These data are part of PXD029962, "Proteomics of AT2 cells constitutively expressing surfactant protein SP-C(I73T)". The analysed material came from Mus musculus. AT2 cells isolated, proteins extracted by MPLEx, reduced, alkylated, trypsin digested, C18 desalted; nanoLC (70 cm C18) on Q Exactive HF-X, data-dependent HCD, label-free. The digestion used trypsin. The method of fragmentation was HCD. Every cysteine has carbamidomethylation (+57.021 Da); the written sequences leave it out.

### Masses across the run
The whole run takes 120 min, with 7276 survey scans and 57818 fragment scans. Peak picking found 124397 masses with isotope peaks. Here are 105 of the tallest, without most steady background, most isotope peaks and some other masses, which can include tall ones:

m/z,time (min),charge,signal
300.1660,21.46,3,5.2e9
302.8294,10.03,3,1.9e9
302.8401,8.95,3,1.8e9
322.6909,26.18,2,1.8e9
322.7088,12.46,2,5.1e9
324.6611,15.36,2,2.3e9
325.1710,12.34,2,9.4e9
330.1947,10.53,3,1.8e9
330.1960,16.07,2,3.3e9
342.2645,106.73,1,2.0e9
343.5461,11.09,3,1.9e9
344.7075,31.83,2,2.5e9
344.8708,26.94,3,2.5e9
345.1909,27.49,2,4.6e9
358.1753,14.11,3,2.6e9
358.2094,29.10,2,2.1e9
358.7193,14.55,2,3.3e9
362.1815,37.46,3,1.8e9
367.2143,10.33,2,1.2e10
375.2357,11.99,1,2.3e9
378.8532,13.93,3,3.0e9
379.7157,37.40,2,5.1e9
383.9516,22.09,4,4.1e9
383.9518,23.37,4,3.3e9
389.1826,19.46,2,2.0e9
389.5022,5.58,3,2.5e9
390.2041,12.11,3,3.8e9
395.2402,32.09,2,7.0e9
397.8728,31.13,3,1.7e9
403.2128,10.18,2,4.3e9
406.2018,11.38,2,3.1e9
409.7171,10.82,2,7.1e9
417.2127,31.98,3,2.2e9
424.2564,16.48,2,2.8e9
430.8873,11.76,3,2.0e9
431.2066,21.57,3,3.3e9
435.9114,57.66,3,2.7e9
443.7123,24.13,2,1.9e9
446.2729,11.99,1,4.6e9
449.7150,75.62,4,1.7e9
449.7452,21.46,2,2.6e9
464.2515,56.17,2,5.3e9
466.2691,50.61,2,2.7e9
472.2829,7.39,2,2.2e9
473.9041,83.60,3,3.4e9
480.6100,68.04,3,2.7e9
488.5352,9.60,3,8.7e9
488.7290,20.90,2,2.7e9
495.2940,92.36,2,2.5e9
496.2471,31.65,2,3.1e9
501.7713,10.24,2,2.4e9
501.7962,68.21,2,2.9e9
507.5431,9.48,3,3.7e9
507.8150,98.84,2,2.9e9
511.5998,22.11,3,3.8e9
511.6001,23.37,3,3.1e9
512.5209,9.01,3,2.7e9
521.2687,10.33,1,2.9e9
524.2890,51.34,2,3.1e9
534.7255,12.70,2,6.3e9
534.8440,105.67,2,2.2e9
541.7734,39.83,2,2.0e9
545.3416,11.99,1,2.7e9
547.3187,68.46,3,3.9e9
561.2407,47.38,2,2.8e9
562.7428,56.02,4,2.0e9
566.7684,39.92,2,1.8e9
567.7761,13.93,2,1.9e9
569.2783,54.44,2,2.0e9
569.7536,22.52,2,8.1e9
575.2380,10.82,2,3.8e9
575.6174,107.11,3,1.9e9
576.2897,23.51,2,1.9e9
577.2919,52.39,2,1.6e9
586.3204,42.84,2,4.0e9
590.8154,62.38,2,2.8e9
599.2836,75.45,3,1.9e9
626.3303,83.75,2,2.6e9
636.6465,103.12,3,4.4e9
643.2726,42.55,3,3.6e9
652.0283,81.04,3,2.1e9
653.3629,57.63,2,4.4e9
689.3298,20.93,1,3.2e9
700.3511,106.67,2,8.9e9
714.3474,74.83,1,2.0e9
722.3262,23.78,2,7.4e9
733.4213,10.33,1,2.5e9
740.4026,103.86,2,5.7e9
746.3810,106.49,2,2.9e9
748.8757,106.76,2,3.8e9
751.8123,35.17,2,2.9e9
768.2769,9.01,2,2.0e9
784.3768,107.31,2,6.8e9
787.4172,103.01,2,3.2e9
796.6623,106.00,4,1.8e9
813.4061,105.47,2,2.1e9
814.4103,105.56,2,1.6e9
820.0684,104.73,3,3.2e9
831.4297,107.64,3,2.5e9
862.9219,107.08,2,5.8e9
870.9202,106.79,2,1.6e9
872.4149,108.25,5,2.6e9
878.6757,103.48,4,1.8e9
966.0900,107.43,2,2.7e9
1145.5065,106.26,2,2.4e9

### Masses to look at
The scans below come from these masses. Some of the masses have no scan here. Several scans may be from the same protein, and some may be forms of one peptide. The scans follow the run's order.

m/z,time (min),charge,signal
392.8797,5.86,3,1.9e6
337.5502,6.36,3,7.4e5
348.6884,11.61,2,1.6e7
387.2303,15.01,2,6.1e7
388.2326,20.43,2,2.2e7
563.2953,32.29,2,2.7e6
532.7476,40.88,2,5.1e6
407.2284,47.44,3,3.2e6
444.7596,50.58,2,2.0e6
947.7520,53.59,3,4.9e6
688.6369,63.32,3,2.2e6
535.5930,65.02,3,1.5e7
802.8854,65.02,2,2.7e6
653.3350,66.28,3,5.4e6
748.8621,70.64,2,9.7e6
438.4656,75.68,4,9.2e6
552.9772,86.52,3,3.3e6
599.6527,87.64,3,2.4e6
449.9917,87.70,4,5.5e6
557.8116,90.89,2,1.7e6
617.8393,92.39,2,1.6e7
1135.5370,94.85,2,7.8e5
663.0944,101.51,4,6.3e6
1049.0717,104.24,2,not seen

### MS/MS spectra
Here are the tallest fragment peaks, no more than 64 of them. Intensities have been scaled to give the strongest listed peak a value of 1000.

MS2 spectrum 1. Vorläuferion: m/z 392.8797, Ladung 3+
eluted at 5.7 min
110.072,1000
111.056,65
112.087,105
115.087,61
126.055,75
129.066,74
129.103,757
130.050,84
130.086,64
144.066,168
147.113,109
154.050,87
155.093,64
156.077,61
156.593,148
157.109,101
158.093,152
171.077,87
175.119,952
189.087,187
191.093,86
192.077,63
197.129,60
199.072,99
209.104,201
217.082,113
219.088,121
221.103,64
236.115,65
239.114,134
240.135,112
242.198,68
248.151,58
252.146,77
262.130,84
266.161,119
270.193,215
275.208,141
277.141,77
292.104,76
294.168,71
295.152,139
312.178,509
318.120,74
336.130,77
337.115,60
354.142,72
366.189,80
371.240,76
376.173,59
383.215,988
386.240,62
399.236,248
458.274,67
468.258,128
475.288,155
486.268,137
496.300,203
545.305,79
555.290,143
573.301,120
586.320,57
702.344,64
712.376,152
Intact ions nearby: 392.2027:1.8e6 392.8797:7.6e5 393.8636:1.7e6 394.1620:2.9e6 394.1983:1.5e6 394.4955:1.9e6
Peptide matches:
#1 RLESSEAEKK | 0.99
What each peak is: 112.087 (imm. R-NH3) | 129.103 (y1-H2O) | 130.086 (y1-NH3) | 147.113 (y1) | 242.198 (a2) | 270.193 (b2) | 275.208 (y2) | 371.240 (a3) | 386.240 (y3-H2O) | 399.236 (b3) | 458.274 (a4) | 468.258 (b4-H2O) | 475.288 (y4) | 486.268 (b4) | 545.305 (a5) | 555.290 (b5-H2O) | 573.301 (b5) | 586.320 (y5-H2O) | 702.344 (b6)

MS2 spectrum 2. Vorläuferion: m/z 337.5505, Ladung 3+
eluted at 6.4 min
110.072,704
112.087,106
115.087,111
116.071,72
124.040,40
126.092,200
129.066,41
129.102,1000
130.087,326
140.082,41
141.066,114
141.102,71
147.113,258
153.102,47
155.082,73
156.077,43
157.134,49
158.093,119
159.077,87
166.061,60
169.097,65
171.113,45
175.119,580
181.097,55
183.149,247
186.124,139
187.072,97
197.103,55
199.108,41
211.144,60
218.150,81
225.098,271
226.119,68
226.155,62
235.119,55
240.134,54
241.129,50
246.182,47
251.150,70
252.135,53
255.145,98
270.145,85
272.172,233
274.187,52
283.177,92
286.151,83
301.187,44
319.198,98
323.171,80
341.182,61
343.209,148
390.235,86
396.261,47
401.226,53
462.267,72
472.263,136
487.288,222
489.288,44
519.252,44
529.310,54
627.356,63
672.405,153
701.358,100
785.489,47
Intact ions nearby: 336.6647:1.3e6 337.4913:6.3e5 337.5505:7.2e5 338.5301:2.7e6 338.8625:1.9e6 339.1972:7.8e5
Peptide matches:
#1 KPIGKPATAK | 0.99
What each peak is: 129.102 (y1-H2O) | 130.087 (y1-NH3) | 147.113 (y1) | 218.150 (y2) | 226.155 (b2) | 301.187 (y3-H2O) | 319.198 (y3) | 390.235 (y4) | 396.261 (b4) | 487.288 (y5) | 672.405 (y7) | 785.489 (y8)

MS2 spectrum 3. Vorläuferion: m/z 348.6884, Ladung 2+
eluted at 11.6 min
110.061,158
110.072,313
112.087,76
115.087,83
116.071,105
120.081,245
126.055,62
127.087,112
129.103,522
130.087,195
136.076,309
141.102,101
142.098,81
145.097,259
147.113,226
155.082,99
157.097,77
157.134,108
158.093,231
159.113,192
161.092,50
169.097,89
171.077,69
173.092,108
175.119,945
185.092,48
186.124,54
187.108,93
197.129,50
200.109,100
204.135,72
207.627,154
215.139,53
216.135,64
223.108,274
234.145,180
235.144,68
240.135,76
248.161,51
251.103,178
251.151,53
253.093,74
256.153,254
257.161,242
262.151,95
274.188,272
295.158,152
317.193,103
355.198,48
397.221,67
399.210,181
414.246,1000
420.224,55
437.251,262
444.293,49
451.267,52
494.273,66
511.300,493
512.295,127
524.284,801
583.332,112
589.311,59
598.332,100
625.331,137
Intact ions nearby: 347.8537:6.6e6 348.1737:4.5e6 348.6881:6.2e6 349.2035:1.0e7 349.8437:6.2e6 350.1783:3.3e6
Peptide matches: unknown

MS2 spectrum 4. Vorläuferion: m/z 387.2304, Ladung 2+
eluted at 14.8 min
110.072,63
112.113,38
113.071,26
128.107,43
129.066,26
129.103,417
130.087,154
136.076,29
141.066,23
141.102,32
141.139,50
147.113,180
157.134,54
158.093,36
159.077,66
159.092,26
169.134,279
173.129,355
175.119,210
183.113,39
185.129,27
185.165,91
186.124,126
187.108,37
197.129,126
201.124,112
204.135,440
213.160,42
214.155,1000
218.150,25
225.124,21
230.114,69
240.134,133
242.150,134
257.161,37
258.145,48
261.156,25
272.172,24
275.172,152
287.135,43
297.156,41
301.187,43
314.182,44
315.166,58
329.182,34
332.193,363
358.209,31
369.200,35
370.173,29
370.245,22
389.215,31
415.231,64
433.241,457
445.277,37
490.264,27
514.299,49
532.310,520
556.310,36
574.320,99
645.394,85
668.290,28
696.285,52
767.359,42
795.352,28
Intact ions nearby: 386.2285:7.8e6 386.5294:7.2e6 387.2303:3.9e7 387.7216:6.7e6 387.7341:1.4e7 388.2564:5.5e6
Peptide matches:
#1 QLKADAK | 0.75
#2 VTQIGQK | 0.15
What each peak is (first sequence): 129.103 (y1-H2O) | 130.087 (y1-NH3) | 147.113 (y1) | 201.124 (y2-NH3) | 214.155 (a2) | 218.150 (y2) | 225.124 (b2-NH3) | 242.150 (b2) | 258.145 (y5-NH3++) | 315.166 (y3-H2O) | 370.245 (b3) | 514.299 (y5-H2O) | 532.310 (y5) | 556.310 (b5) | 645.394 (y6)

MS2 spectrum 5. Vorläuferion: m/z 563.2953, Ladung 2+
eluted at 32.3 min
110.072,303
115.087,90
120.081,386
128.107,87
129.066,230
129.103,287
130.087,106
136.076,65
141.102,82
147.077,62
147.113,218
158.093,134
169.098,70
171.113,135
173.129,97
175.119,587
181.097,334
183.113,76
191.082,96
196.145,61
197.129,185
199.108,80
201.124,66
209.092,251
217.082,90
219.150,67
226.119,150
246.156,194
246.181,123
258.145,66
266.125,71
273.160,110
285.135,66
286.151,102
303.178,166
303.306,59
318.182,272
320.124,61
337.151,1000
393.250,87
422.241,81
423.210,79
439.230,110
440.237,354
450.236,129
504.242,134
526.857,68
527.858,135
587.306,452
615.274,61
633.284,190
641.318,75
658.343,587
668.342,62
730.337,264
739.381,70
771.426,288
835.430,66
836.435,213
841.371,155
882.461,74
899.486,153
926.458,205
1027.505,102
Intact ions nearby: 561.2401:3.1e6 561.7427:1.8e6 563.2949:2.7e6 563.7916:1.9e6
Peptide matches:
#1 EPQLAFHQR | 0.99
What each peak is: 110.072 (imm. H) | 120.081 (imm. F) | 158.093 (y1-NH3) | 175.119 (y1) | 199.108 (a2) | 209.092 (b2-H2O) | 226.119 (int(PQ)) | 266.125 (int(HQ)) | 285.135 (int(FH)) | 286.151 (y2-NH3) | 303.178 (y2) | 337.151 (b3-H2O) | 423.210 (y3-NH3) | 440.237 (y3) | 450.236 (b4-H2O) | 587.306 (y4) | 641.318 (y5-NH3) | 658.343 (y5) | 668.342 (b6-H2O) | 771.426 (y6) | 882.461 (y7-NH3) | 899.486 (y7)

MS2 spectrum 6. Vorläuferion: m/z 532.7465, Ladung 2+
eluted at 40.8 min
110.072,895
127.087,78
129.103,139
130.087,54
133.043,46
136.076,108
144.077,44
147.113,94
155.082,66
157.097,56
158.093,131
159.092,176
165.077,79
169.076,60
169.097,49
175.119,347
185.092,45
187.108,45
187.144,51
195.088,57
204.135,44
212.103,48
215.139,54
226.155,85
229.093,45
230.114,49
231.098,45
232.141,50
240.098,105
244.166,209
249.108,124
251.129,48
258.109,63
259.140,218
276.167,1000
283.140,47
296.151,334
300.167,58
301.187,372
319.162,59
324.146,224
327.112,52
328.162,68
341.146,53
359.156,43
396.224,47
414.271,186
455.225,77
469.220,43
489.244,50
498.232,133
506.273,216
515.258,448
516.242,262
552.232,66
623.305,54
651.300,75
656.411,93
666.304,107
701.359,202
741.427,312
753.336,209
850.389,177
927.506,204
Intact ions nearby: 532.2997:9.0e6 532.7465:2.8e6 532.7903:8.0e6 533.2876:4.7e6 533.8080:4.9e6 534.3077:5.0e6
Peptide matches:
#1 VDPSCPFSR | 0.90
What each peak is: 133.043 (imm. C(cam)) | 158.093 (y1-NH3) | 175.119 (y1) | 187.108 (a2) | 489.244 (y4-NH3) | 506.273 (y4) | 666.304 (y5) | 753.336 (y6) | 850.389 (y7)

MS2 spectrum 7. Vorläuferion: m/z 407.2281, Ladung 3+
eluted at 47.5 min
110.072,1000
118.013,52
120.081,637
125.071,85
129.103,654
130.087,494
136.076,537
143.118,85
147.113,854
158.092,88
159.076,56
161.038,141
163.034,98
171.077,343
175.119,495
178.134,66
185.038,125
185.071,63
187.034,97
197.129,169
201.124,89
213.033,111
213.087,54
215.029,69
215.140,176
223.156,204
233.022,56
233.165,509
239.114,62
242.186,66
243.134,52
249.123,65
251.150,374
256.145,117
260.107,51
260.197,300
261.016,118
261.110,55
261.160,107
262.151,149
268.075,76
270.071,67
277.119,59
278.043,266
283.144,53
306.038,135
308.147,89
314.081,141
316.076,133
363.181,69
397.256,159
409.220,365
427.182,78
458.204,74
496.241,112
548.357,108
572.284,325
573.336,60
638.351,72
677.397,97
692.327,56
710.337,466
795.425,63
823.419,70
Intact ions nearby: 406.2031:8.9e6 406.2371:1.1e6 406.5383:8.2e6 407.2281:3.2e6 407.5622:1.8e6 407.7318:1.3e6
Peptide matches:
#1 TFSRMSLLHK | 0.85
What each peak is: 110.072 (imm. H) | 120.081 (imm. F) | 129.103 (y1-H2O) | 130.087 (y1-NH3) | 147.113 (y1) | 249.123 (b2) | 397.256 (y3) | 692.327 (b6-H2O) | 710.337 (b6) | 823.419 (b7)

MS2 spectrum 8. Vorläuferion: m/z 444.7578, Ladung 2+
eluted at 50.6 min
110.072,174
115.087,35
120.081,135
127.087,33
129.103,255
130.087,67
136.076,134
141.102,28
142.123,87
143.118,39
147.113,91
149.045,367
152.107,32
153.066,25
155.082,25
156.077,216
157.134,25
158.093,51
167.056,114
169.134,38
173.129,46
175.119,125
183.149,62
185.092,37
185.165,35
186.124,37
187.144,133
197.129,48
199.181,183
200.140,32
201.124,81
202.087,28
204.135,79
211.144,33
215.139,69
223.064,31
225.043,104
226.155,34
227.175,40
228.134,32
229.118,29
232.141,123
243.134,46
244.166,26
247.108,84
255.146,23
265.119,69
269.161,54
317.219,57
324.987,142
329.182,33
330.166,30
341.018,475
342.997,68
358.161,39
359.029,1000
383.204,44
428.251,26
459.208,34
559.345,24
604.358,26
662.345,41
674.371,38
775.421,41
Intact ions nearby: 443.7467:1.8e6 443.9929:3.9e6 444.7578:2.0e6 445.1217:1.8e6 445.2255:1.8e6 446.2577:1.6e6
Peptide matches:
#1 LTDLELGK | 0.90
What each peak is: 129.103 (y1-H2O) | 130.087 (y1-NH3) | 147.113 (y1) | 186.124 (y2-H2O) | 187.144 (a2) | 197.129 (b2-H2O) | 204.135 (y2) | 215.139 (b2) | 317.219 (y3) | 330.166 (b3) | 428.251 (y4-H2O) | 559.345 (y5) | 674.371 (y6) | 775.421 (y7)

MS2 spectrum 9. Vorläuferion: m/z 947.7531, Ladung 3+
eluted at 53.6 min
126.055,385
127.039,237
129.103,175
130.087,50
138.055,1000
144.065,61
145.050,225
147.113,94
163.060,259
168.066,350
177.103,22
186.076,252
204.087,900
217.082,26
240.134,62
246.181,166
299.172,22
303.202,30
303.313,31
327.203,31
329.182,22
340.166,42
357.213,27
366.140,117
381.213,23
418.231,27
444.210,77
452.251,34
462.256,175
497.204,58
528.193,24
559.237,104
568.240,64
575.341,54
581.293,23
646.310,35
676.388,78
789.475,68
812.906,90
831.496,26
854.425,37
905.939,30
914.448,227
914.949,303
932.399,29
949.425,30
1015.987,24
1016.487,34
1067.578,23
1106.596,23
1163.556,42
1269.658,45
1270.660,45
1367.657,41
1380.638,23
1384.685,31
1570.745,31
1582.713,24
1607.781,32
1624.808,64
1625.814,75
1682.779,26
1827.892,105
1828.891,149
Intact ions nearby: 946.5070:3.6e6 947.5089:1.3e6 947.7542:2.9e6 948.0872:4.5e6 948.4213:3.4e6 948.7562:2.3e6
Peptide matches:
#1 KEADDYN[+1216.4229]LTISEVK | 0.90
What each peak is: 129.103 (y1-H2O) | 130.087 (y1-NH3) | 138.055 (HexNAc fragment) | 144.065 (HexNAc fragment) | 147.113 (y1) | 168.066 (HexNAc-2H2O) | 186.076 (HexNAc-H2O) | 204.087 (HexNAc) | 217.082 (int(SE)) | 240.134 (b2-H2O) | 246.181 (y2) | 329.182 (b3) | 357.213 (y3-H2O) | 366.140 (HexHexNAc) | 444.210 (b4) | 462.256 (y4) | 528.193 (Hex2HexNAc) | 559.237 (b5) | 575.341 (y5) | 676.388 (y6) | 789.475 (y7) | 812.906 (Y0++) | 914.448 (Y1++) | 914.949 (Y1++ iso1) | 932.399 (b8-NH3) | 949.425 (b8) | 1015.987 (Y2++) | 1016.487 (Y2++ iso1) | 1163.556 (b10) | 1624.808 (Y0) | 1625.814 (Y0 iso1) | 1827.892 (Y1) | 1828.891 (Y1 iso1)

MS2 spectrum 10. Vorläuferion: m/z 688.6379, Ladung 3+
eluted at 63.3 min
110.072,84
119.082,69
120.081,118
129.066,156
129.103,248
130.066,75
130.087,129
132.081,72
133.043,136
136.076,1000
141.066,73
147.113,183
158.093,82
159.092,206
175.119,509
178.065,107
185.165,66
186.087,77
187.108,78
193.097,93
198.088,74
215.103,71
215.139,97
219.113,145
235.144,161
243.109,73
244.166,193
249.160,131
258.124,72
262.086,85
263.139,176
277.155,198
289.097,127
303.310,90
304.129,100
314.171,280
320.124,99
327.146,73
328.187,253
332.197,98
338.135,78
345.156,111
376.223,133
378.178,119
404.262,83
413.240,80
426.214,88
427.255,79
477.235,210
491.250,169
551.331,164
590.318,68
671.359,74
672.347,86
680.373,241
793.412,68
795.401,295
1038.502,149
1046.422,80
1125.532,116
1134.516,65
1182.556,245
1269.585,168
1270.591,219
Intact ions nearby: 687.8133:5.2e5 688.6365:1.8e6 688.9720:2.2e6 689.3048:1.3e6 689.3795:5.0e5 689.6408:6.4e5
Peptide matches:
#1 GAGGYTCQSGSGWDEFTKR | 0.99
What each peak is: 120.081 (imm. F) | 129.066 (b2) | 133.043 (imm. C(cam)) | 136.076 (imm. Y) | 158.093 (a3) | 159.092 (imm. W) | 175.119 (y1) | 186.087 (b3) | 243.109 (b4) | 262.086 (int(TC)) | 289.097 (int(CQ)) | 404.262 (y3) | 551.331 (y4) | 680.373 (y5) | 795.401 (y6) | 1038.502 (y8) | 1125.532 (y9) | 1182.556 (y10) | 1269.585 (y11) | 1270.591 (y11 iso1)

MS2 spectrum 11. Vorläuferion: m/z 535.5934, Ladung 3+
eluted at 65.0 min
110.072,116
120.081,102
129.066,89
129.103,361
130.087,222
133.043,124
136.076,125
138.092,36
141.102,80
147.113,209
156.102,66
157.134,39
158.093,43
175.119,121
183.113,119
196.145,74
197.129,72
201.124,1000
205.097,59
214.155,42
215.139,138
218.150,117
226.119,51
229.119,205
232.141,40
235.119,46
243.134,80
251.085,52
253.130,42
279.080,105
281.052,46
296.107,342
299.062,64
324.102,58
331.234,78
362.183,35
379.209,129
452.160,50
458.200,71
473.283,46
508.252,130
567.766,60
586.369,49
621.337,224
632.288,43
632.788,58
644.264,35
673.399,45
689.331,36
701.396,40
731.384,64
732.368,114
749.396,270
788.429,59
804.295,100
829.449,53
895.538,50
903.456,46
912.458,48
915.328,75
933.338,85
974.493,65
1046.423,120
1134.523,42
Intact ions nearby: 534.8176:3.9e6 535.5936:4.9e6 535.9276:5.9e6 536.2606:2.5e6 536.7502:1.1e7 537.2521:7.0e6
Peptide matches:
#1 DLDLNMAEIWEQK | 0.90
What each peak is: 129.103 (y1-H2O) | 130.087 (y1-NH3) | 138.092 (y2++) | 147.113 (y1) | 201.124 (a2) | 229.119 (b2) | 903.456 (y7)

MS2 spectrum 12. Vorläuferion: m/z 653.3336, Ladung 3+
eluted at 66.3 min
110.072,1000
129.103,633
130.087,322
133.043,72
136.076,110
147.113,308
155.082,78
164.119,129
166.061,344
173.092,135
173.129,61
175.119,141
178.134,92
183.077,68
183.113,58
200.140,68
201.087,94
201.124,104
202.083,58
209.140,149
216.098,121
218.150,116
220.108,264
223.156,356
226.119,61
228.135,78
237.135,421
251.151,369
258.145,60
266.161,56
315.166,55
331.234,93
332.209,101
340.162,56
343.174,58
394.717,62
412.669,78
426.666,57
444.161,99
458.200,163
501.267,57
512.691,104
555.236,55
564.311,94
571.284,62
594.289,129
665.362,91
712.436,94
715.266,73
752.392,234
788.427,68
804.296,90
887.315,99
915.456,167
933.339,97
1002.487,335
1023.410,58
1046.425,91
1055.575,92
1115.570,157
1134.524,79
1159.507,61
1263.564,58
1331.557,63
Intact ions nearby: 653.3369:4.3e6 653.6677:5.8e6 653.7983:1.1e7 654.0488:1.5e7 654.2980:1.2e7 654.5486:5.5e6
Peptide matches:
#1 EALNSLSQLSYSTSSSKR | 0.90
What each peak is: 136.076 (imm. Y) | 173.092 (a2) | 175.119 (y1) | 183.077 (b2-H2O) | 201.087 (b2) | 564.311 (y5) | 665.362 (y6) | 752.392 (y7) | 915.456 (y8) | 1002.487 (y9) | 1115.570 (y10)
Looks chimeric with: VHKECCHGDLLECADDRADLAK, 4+, precursor 653.80. Ions: 147.113 (y1) | 218.150 (y2) | 237.135 (b2) | 331.234 (y3) | 788.427 (y7) | 1134.524 (y10) | 1263.564 (y11)

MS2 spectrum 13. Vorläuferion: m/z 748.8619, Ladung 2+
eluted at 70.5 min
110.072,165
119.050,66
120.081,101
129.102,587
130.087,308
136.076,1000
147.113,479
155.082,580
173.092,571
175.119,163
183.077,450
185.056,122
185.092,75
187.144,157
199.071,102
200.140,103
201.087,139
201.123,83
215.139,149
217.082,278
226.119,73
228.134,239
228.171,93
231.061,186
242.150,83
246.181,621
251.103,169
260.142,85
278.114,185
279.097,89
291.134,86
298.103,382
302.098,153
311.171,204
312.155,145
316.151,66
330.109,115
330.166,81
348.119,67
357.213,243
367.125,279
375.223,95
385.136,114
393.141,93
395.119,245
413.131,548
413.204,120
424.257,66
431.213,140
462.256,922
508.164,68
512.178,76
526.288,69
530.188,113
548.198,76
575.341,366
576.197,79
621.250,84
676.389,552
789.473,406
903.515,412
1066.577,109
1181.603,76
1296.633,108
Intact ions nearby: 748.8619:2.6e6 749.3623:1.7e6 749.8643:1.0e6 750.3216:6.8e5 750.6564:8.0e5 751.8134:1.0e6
Peptide matches:
#1 EADDYNLTISEVK | 0.99
What each peak is: 129.102 (y1-H2O) | 130.087 (y1-NH3) | 136.076 (imm. Y) | 147.113 (y1) | 173.092 (a2) | 183.077 (b2-H2O) | 187.144 (int(LT-CO)) | 199.071 (int(SE-H2O)) | 200.140 (int(NL-CO)) | 201.087 (b2) | 201.123 (int(IS)) | 215.139 (int(LT)) | 217.082 (int(SE)) | 228.134 (int(NL)) | 228.171 (y2-H2O) | 231.061 (int(DD)) | 246.181 (y2) | 251.103 (int(DY-CO)) | 278.114 (int(YN)) | 279.097 (int(DY)) | 298.103 (b3-H2O) | 302.098 (int(ADD)) | 312.155 (int(ISE-H2O)) | 316.151 (int(SEV)) | 330.166 (int(ISE)) | 357.213 (y3-H2O) | 375.223 (y3) | 393.141 (int(DYN)) | 413.131 (b4-H2O) | 431.213 (int(TISE)) | 462.256 (y4) | 508.164 (int(DDYN)) | 575.341 (y5) | 576.197 (b5-H2O) | 676.389 (y6) | 789.473 (y7) | 903.515 (y8) | 1066.577 (y9) | 1181.603 (y10) | 1296.633 (y11)

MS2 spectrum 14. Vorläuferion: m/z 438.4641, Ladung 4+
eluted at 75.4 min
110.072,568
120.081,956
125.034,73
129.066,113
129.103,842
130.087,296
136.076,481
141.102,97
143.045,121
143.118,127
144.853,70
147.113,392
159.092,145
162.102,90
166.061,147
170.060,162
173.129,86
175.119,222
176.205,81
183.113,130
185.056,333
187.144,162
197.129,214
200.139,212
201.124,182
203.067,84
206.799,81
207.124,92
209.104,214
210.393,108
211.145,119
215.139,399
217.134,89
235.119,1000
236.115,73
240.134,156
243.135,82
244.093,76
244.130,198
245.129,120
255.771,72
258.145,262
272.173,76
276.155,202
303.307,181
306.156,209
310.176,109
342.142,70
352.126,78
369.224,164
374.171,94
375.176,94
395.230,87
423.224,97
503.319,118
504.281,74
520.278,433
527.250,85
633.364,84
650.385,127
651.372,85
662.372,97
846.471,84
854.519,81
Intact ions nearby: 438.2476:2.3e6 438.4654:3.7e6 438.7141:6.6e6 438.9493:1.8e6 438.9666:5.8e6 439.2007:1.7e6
Peptide matches: unassigned

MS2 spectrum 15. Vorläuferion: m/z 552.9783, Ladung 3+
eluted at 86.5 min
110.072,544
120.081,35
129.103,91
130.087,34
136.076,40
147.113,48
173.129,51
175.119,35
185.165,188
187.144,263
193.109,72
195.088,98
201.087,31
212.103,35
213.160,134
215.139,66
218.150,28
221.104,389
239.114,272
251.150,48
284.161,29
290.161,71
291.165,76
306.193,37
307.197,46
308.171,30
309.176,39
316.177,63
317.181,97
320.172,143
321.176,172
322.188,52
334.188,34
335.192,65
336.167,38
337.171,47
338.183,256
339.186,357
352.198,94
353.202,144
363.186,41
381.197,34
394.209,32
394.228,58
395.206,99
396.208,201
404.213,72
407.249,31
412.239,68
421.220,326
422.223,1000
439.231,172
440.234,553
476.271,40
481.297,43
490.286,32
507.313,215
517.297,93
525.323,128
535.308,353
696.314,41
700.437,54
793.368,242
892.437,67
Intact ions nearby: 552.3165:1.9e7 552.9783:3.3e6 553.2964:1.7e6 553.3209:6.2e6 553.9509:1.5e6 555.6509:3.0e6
Peptide matches:
#1 TLEAEADKVGLQLAAK | 0.90
What each peak is: 129.103 (y1-H2O) | 130.087 (y1-NH3) | 147.113 (y1) | 187.144 (a2) | 215.139 (b2) | 218.150 (y2) | 700.437 (y7)

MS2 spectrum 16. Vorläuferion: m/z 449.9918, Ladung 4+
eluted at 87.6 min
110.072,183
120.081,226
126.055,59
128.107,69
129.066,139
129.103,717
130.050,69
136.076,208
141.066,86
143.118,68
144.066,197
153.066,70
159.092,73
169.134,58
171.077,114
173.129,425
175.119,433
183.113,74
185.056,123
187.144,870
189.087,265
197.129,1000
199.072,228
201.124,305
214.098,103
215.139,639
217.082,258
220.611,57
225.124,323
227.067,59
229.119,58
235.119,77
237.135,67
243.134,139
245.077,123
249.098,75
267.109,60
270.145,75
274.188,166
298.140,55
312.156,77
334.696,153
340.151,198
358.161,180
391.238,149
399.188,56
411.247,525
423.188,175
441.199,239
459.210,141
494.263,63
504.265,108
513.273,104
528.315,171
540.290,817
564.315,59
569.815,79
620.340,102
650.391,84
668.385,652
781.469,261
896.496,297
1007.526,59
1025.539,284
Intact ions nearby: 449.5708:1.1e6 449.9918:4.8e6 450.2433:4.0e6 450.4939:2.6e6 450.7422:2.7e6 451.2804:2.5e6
Peptide matches:
#1 ELDTVTLEDIKEHVR | 0.99
What each peak is: 110.072 (imm. H) | 173.129 (int(TV-CO)) | 175.119 (y1) | 183.113 (int(TV-H2O)) | 189.087 (int(DT-CO)) | 199.072 (int(DT-H2O)) | 201.124 (int(TV)) | 215.139 (a2) | 217.082 (int(DT)) | 225.124 (b2-H2O) | 227.067 (int(ED-H2O)) | 229.119 (int(LD)) | 237.135 (int(HV)) | 243.134 (b2) | 245.077 (int(ED)) | 249.098 (int(EH-H2O)) | 267.109 (int(EH)) | 274.188 (y2) | 334.696 (y5++) | 340.151 (b3-H2O) | 358.161 (b3) | 391.238 (y6++) | 411.247 (y3) | 441.199 (b4-H2O) | 459.210 (b4) | 504.265 (y8-H2O++) | 513.273 (y8++) | 540.290 (y4) | 569.815 (y9++) | 620.340 (y10++) | 668.385 (y5) | 781.469 (y6) | 896.496 (y7) | 1007.526 (y8-H2O) | 1025.539 (y8)

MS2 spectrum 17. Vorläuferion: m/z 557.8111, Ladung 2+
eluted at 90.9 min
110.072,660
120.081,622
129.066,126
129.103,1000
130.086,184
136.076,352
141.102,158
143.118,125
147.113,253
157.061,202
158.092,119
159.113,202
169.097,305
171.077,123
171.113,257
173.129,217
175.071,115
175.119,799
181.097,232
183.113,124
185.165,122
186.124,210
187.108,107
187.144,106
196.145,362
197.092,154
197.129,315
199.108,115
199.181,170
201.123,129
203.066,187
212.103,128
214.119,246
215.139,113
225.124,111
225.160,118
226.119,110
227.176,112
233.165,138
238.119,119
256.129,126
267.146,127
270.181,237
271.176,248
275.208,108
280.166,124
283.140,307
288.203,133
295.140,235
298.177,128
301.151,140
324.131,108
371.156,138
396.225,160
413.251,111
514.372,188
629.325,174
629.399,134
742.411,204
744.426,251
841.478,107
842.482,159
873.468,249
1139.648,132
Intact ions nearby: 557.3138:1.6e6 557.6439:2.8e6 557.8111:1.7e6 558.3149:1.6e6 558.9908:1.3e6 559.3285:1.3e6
Peptide matches:
#1 QLEDDLLLR | 0.99
What each peak is: 158.092 (y1-NH3) | 175.119 (y1) | 225.124 (b2-NH3) | 271.176 (y2-NH3) | 288.203 (y2) | 514.372 (y4) | 629.399 (y5) | 744.426 (y6) | 873.468 (y7)

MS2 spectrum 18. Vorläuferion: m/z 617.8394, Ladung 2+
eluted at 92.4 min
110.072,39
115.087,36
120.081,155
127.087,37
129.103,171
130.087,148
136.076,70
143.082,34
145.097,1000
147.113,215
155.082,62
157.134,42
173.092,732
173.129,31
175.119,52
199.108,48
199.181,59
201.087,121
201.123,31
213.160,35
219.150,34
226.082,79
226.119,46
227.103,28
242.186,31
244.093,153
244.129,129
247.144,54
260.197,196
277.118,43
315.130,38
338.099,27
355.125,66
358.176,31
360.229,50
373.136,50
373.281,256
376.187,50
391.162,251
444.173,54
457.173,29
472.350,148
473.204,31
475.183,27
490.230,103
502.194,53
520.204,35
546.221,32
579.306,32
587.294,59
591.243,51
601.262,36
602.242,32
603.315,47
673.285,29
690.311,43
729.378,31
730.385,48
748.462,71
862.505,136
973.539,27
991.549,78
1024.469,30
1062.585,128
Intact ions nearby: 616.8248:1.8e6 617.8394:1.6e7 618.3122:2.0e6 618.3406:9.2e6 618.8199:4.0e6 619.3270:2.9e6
Peptide matches:
#1 TAAENEFVLLK | 0.99
What each peak is: 115.087 (int(AA-CO)) | 120.081 (imm. F) | 129.103 (y1-H2O) | 130.087 (y1-NH3) | 143.082 (int(AA)) | 145.097 (a2) | 147.113 (y1) | 155.082 (b2-H2O) | 173.092 (b2) | 201.087 (int(AE)) | 213.160 (int(VL)) | 219.150 (int(FV-CO)) | 226.082 (int(EN-H2O)) | 226.119 (b3-H2O) | 242.186 (y2-H2O) | 244.093 (int(EN)) | 244.129 (b3) | 247.144 (int(FV)) | 260.197 (y2) | 277.118 (int(EF)) | 315.130 (int(AEN)) | 355.125 (int(ENE-H2O)) | 358.176 (int(EFV-H2O)) | 360.229 (int(FVL)) | 373.136 (int(ENE)) | 373.281 (y3) | 376.187 (int(EFV)) | 391.162 (int(NEF)) | 444.173 (int(AENE)) | 472.350 (y4) | 490.230 (int(NEFV)) | 520.204 (int(ENEF)) | 748.462 (y6) | 862.505 (y7) | 973.539 (y8-H2O) | 991.549 (y8) | 1062.585 (y9)

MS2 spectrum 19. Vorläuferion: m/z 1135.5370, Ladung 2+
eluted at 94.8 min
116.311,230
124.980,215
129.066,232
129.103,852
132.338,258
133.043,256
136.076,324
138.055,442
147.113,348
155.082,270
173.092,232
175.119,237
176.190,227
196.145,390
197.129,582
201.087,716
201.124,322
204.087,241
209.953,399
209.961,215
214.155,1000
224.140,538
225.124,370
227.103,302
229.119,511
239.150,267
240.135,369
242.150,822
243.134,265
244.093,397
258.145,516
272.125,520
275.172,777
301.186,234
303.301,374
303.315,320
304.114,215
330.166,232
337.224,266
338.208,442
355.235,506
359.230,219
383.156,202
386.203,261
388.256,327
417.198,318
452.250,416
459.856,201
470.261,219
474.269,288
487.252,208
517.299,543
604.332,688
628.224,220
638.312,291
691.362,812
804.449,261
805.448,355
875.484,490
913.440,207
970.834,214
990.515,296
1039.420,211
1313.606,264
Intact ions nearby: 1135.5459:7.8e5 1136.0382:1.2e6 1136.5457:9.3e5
Peptide matches:
#1 QLLDQGSSQCYDALSSELQK | 0.99
What each peak is: 129.103 (y1-H2O) | 133.043 (imm. C(cam)) | 136.076 (imm. Y) | 147.113 (y1) | 201.124 (int(LS)) | 214.155 (a2) | 224.140 (b2-H2O) | 225.124 (b2-NH3) | 229.119 (int(LD)) | 242.150 (b2) | 243.134 (int(EL)) | 244.093 (int(DQ)) | 258.145 (y2-NH3) | 275.172 (y2) | 304.114 (int(SSE)) | 330.166 (int(SEL)) | 337.224 (b3-H2O) | 338.208 (b3-NH3) | 355.235 (b3) | 388.256 (y3) | 417.198 (int(LSSE)) | 452.250 (b4-H2O) | 470.261 (b4) | 517.299 (y4) | 604.332 (y5) | 638.312 (b6-NH3) | 691.362 (y6) | 804.449 (y7) | 875.484 (y8) | 990.515 (y9) | 1313.606 (y11)

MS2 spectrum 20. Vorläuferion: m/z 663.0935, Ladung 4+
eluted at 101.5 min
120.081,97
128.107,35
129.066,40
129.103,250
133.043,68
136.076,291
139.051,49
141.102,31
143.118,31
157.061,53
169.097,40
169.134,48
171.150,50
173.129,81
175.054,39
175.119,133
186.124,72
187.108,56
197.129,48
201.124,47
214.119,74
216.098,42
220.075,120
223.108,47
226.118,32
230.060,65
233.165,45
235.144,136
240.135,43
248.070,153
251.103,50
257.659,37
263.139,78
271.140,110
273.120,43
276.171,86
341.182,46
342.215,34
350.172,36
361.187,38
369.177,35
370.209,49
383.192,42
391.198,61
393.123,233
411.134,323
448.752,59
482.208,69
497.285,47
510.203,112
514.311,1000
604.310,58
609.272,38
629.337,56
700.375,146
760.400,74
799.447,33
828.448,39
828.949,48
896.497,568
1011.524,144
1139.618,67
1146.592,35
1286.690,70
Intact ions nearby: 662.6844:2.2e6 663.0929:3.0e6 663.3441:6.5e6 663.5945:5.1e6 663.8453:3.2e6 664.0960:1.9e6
Peptide matches:
#1 CSYVVTNGLGVNVFKDPVADPNKR | 0.99
What each peak is: 120.081 (imm. F) | 133.043 (a1) | 136.076 (imm. Y) | 169.134 (int(PV-CO)) | 173.129 (int(VT-CO)) | 175.119 (y1) | 186.124 (int(VN-CO)) | 197.129 (int(PV)) | 201.124 (int(VT)) | 214.119 (int(VN)) | 216.098 (int(TN)) | 220.075 (a2) | 223.108 (int(SY-CO)) | 230.060 (b2-H2O) | 235.144 (int(YV-CO)) | 248.070 (b2) | 251.103 (int(SY)) | 257.659 (y4++) | 263.139 (int(YV)) | 271.140 (int(GVN)) | 273.120 (int(TNG)) | 276.171 (int(FK)) | 341.182 (int(KDP)) | 350.172 (int(SYV)) | 361.187 (int(NVF)) | 370.209 (int(GVNV)) | 383.192 (int(DPVA)) | 391.198 (int(FKD)) | 393.123 (b3-H2O) | 411.134 (b3) | 448.752 (y8++) | 482.208 (a4) | 497.285 (y4-NH3) | 510.203 (b4) | 514.311 (y4) | 609.272 (b5) | 629.337 (y5) | 700.375 (y6) | 799.447 (y7) | 828.448 (y15++) | 828.949 (y15++ iso1) | 896.497 (y8) | 1011.524 (y9) | 1139.618 (y10) | 1286.690 (y11)

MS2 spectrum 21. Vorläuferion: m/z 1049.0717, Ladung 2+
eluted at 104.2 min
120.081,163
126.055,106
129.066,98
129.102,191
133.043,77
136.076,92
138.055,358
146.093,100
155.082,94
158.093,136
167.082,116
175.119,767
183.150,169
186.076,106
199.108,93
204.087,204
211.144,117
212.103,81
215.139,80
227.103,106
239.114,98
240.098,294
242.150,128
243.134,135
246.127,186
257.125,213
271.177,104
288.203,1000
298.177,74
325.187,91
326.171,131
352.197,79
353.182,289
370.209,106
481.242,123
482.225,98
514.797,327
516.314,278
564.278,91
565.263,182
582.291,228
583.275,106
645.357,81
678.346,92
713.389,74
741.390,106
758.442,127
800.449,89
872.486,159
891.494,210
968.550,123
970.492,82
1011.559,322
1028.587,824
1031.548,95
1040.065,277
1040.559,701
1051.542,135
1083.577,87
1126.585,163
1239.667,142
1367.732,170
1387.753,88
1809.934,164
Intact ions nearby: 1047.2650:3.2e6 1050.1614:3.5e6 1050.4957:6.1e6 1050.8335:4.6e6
Peptide matches:
#1 QQLETLQLDGGRLEVELR | 0.99
What each peak is: 158.093 (y1-NH3) | 175.119 (y1) | 215.139 (int(TL)) | 239.114 (b2-H2O) | 240.098 (b2-NH3) | 242.150 (int(QL)) | 243.134 (int(LE)) | 257.125 (b2) | 271.177 (y2-NH3) | 288.203 (y2) | 352.197 (b3-H2O) | 353.182 (b3-NH3) | 370.209 (b3) | 481.242 (b4-H2O) | 482.225 (b4-NH3) | 514.797 (y9++) | 516.314 (y4) | 582.291 (b5-H2O) | 583.275 (b5-NH3) | 645.357 (y5) | 713.389 (b6) | 758.442 (y6) | 1011.559 (y9-NH3) | 1028.587 (y9) | 1040.065 (precursor-H2O++) | 1040.559 (precursor-NH3++) | 1051.542 (b9-H2O) | 1126.585 (b10) | 1239.667 (y11-NH3) | 1367.732 (y12-NH3) | 1809.934 (b16)

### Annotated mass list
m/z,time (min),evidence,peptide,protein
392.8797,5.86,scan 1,RLESSEAEKK,Rai14
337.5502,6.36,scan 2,KPIGKPATAK,Gnpat
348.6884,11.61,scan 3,unknown,-
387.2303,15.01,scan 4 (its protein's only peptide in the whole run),QLKADAK (uncertain),"Rnf128, if the peptide is right (rests on one peptide)"
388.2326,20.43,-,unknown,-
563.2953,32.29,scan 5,EPQLAFHQR,Psmd3
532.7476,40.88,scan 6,VDPSCPFSR,Parp3
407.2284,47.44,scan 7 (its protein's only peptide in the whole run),TFSRMSLLHK,Snai1 (or a close relative) (rests on one peptide)
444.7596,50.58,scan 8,LTDLELGK,Vps54
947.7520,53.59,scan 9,KEADDYN[+1216.4229]LTISEVK,Muc1
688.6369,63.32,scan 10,GAGGYTCQSGSGWDEFTKR,Dsp
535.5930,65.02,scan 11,DLDLNMAEIWEQK,Vps54
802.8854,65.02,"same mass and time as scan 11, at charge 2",DLDLNMAEIWEQK,Vps54
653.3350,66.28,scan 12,EALNSLSQLSYSTSSSKR,Rai14
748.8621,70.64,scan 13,EADDYNLTISEVK,Muc1
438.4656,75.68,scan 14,unknown,-
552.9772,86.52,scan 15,TLEAEADKVGLQLAAK,Oma1
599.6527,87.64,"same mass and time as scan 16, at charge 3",ELDTVTLEDIKEHVR,Psmd3
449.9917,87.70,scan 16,ELDTVTLEDIKEHVR,Psmd3
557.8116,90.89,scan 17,QLEDDLLLR,Dnah11
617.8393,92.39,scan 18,TAAENEFVLLK,Krt7 (or a close relative)
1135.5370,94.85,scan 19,QLLDQGSSQCYDALSSELQK,Gnpat
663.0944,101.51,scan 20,CSYVVTNGLGVNVFKDPVADPNKR,Nampt
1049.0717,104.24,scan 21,QQLETLQLDGGRLEVELR,Krt7 (or a close relative)

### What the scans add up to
- Scans 1 and 12: 2 peptides of Ankycorbin (Rai14, Q9EP71). These scans cover residues 445-454 and 895-912 of its 979 residues.
- Scans 2 and 19: 2 peptides of Dihydroxyacetone phosphate acyltransferase (Gnpat, P98192). These scans cover residues 608-627 and 668-677 of its 678 residues.
- Scans 5 and 16: 2 peptides of 26S proteasome non-ATPase regulatory subunit 3 (Psmd3, P14685). These scans cover residues 62-76 and 467-475 of its 530 residues.
- Scans 8 and 11: 2 peptides of Vacuolar protein sorting-associated protein 54 (Vps54, Q5SPW0). These scans cover residues 587-594 and 964-976 of its 977 residues.
- Scans 9 and 13: 2 peptides of Mucin-1 (Muc1, Q02496). These scans cover residues 502-515 of its 630 residues.
- Scans 18 and 21: 2 peptides of Keratin, type II cytoskeletal 7 (Krt7, Q9DCV7). These scans cover residues 144-161 and 182-192 of its 457 residues. 1 of the peptides could also come from a close relative.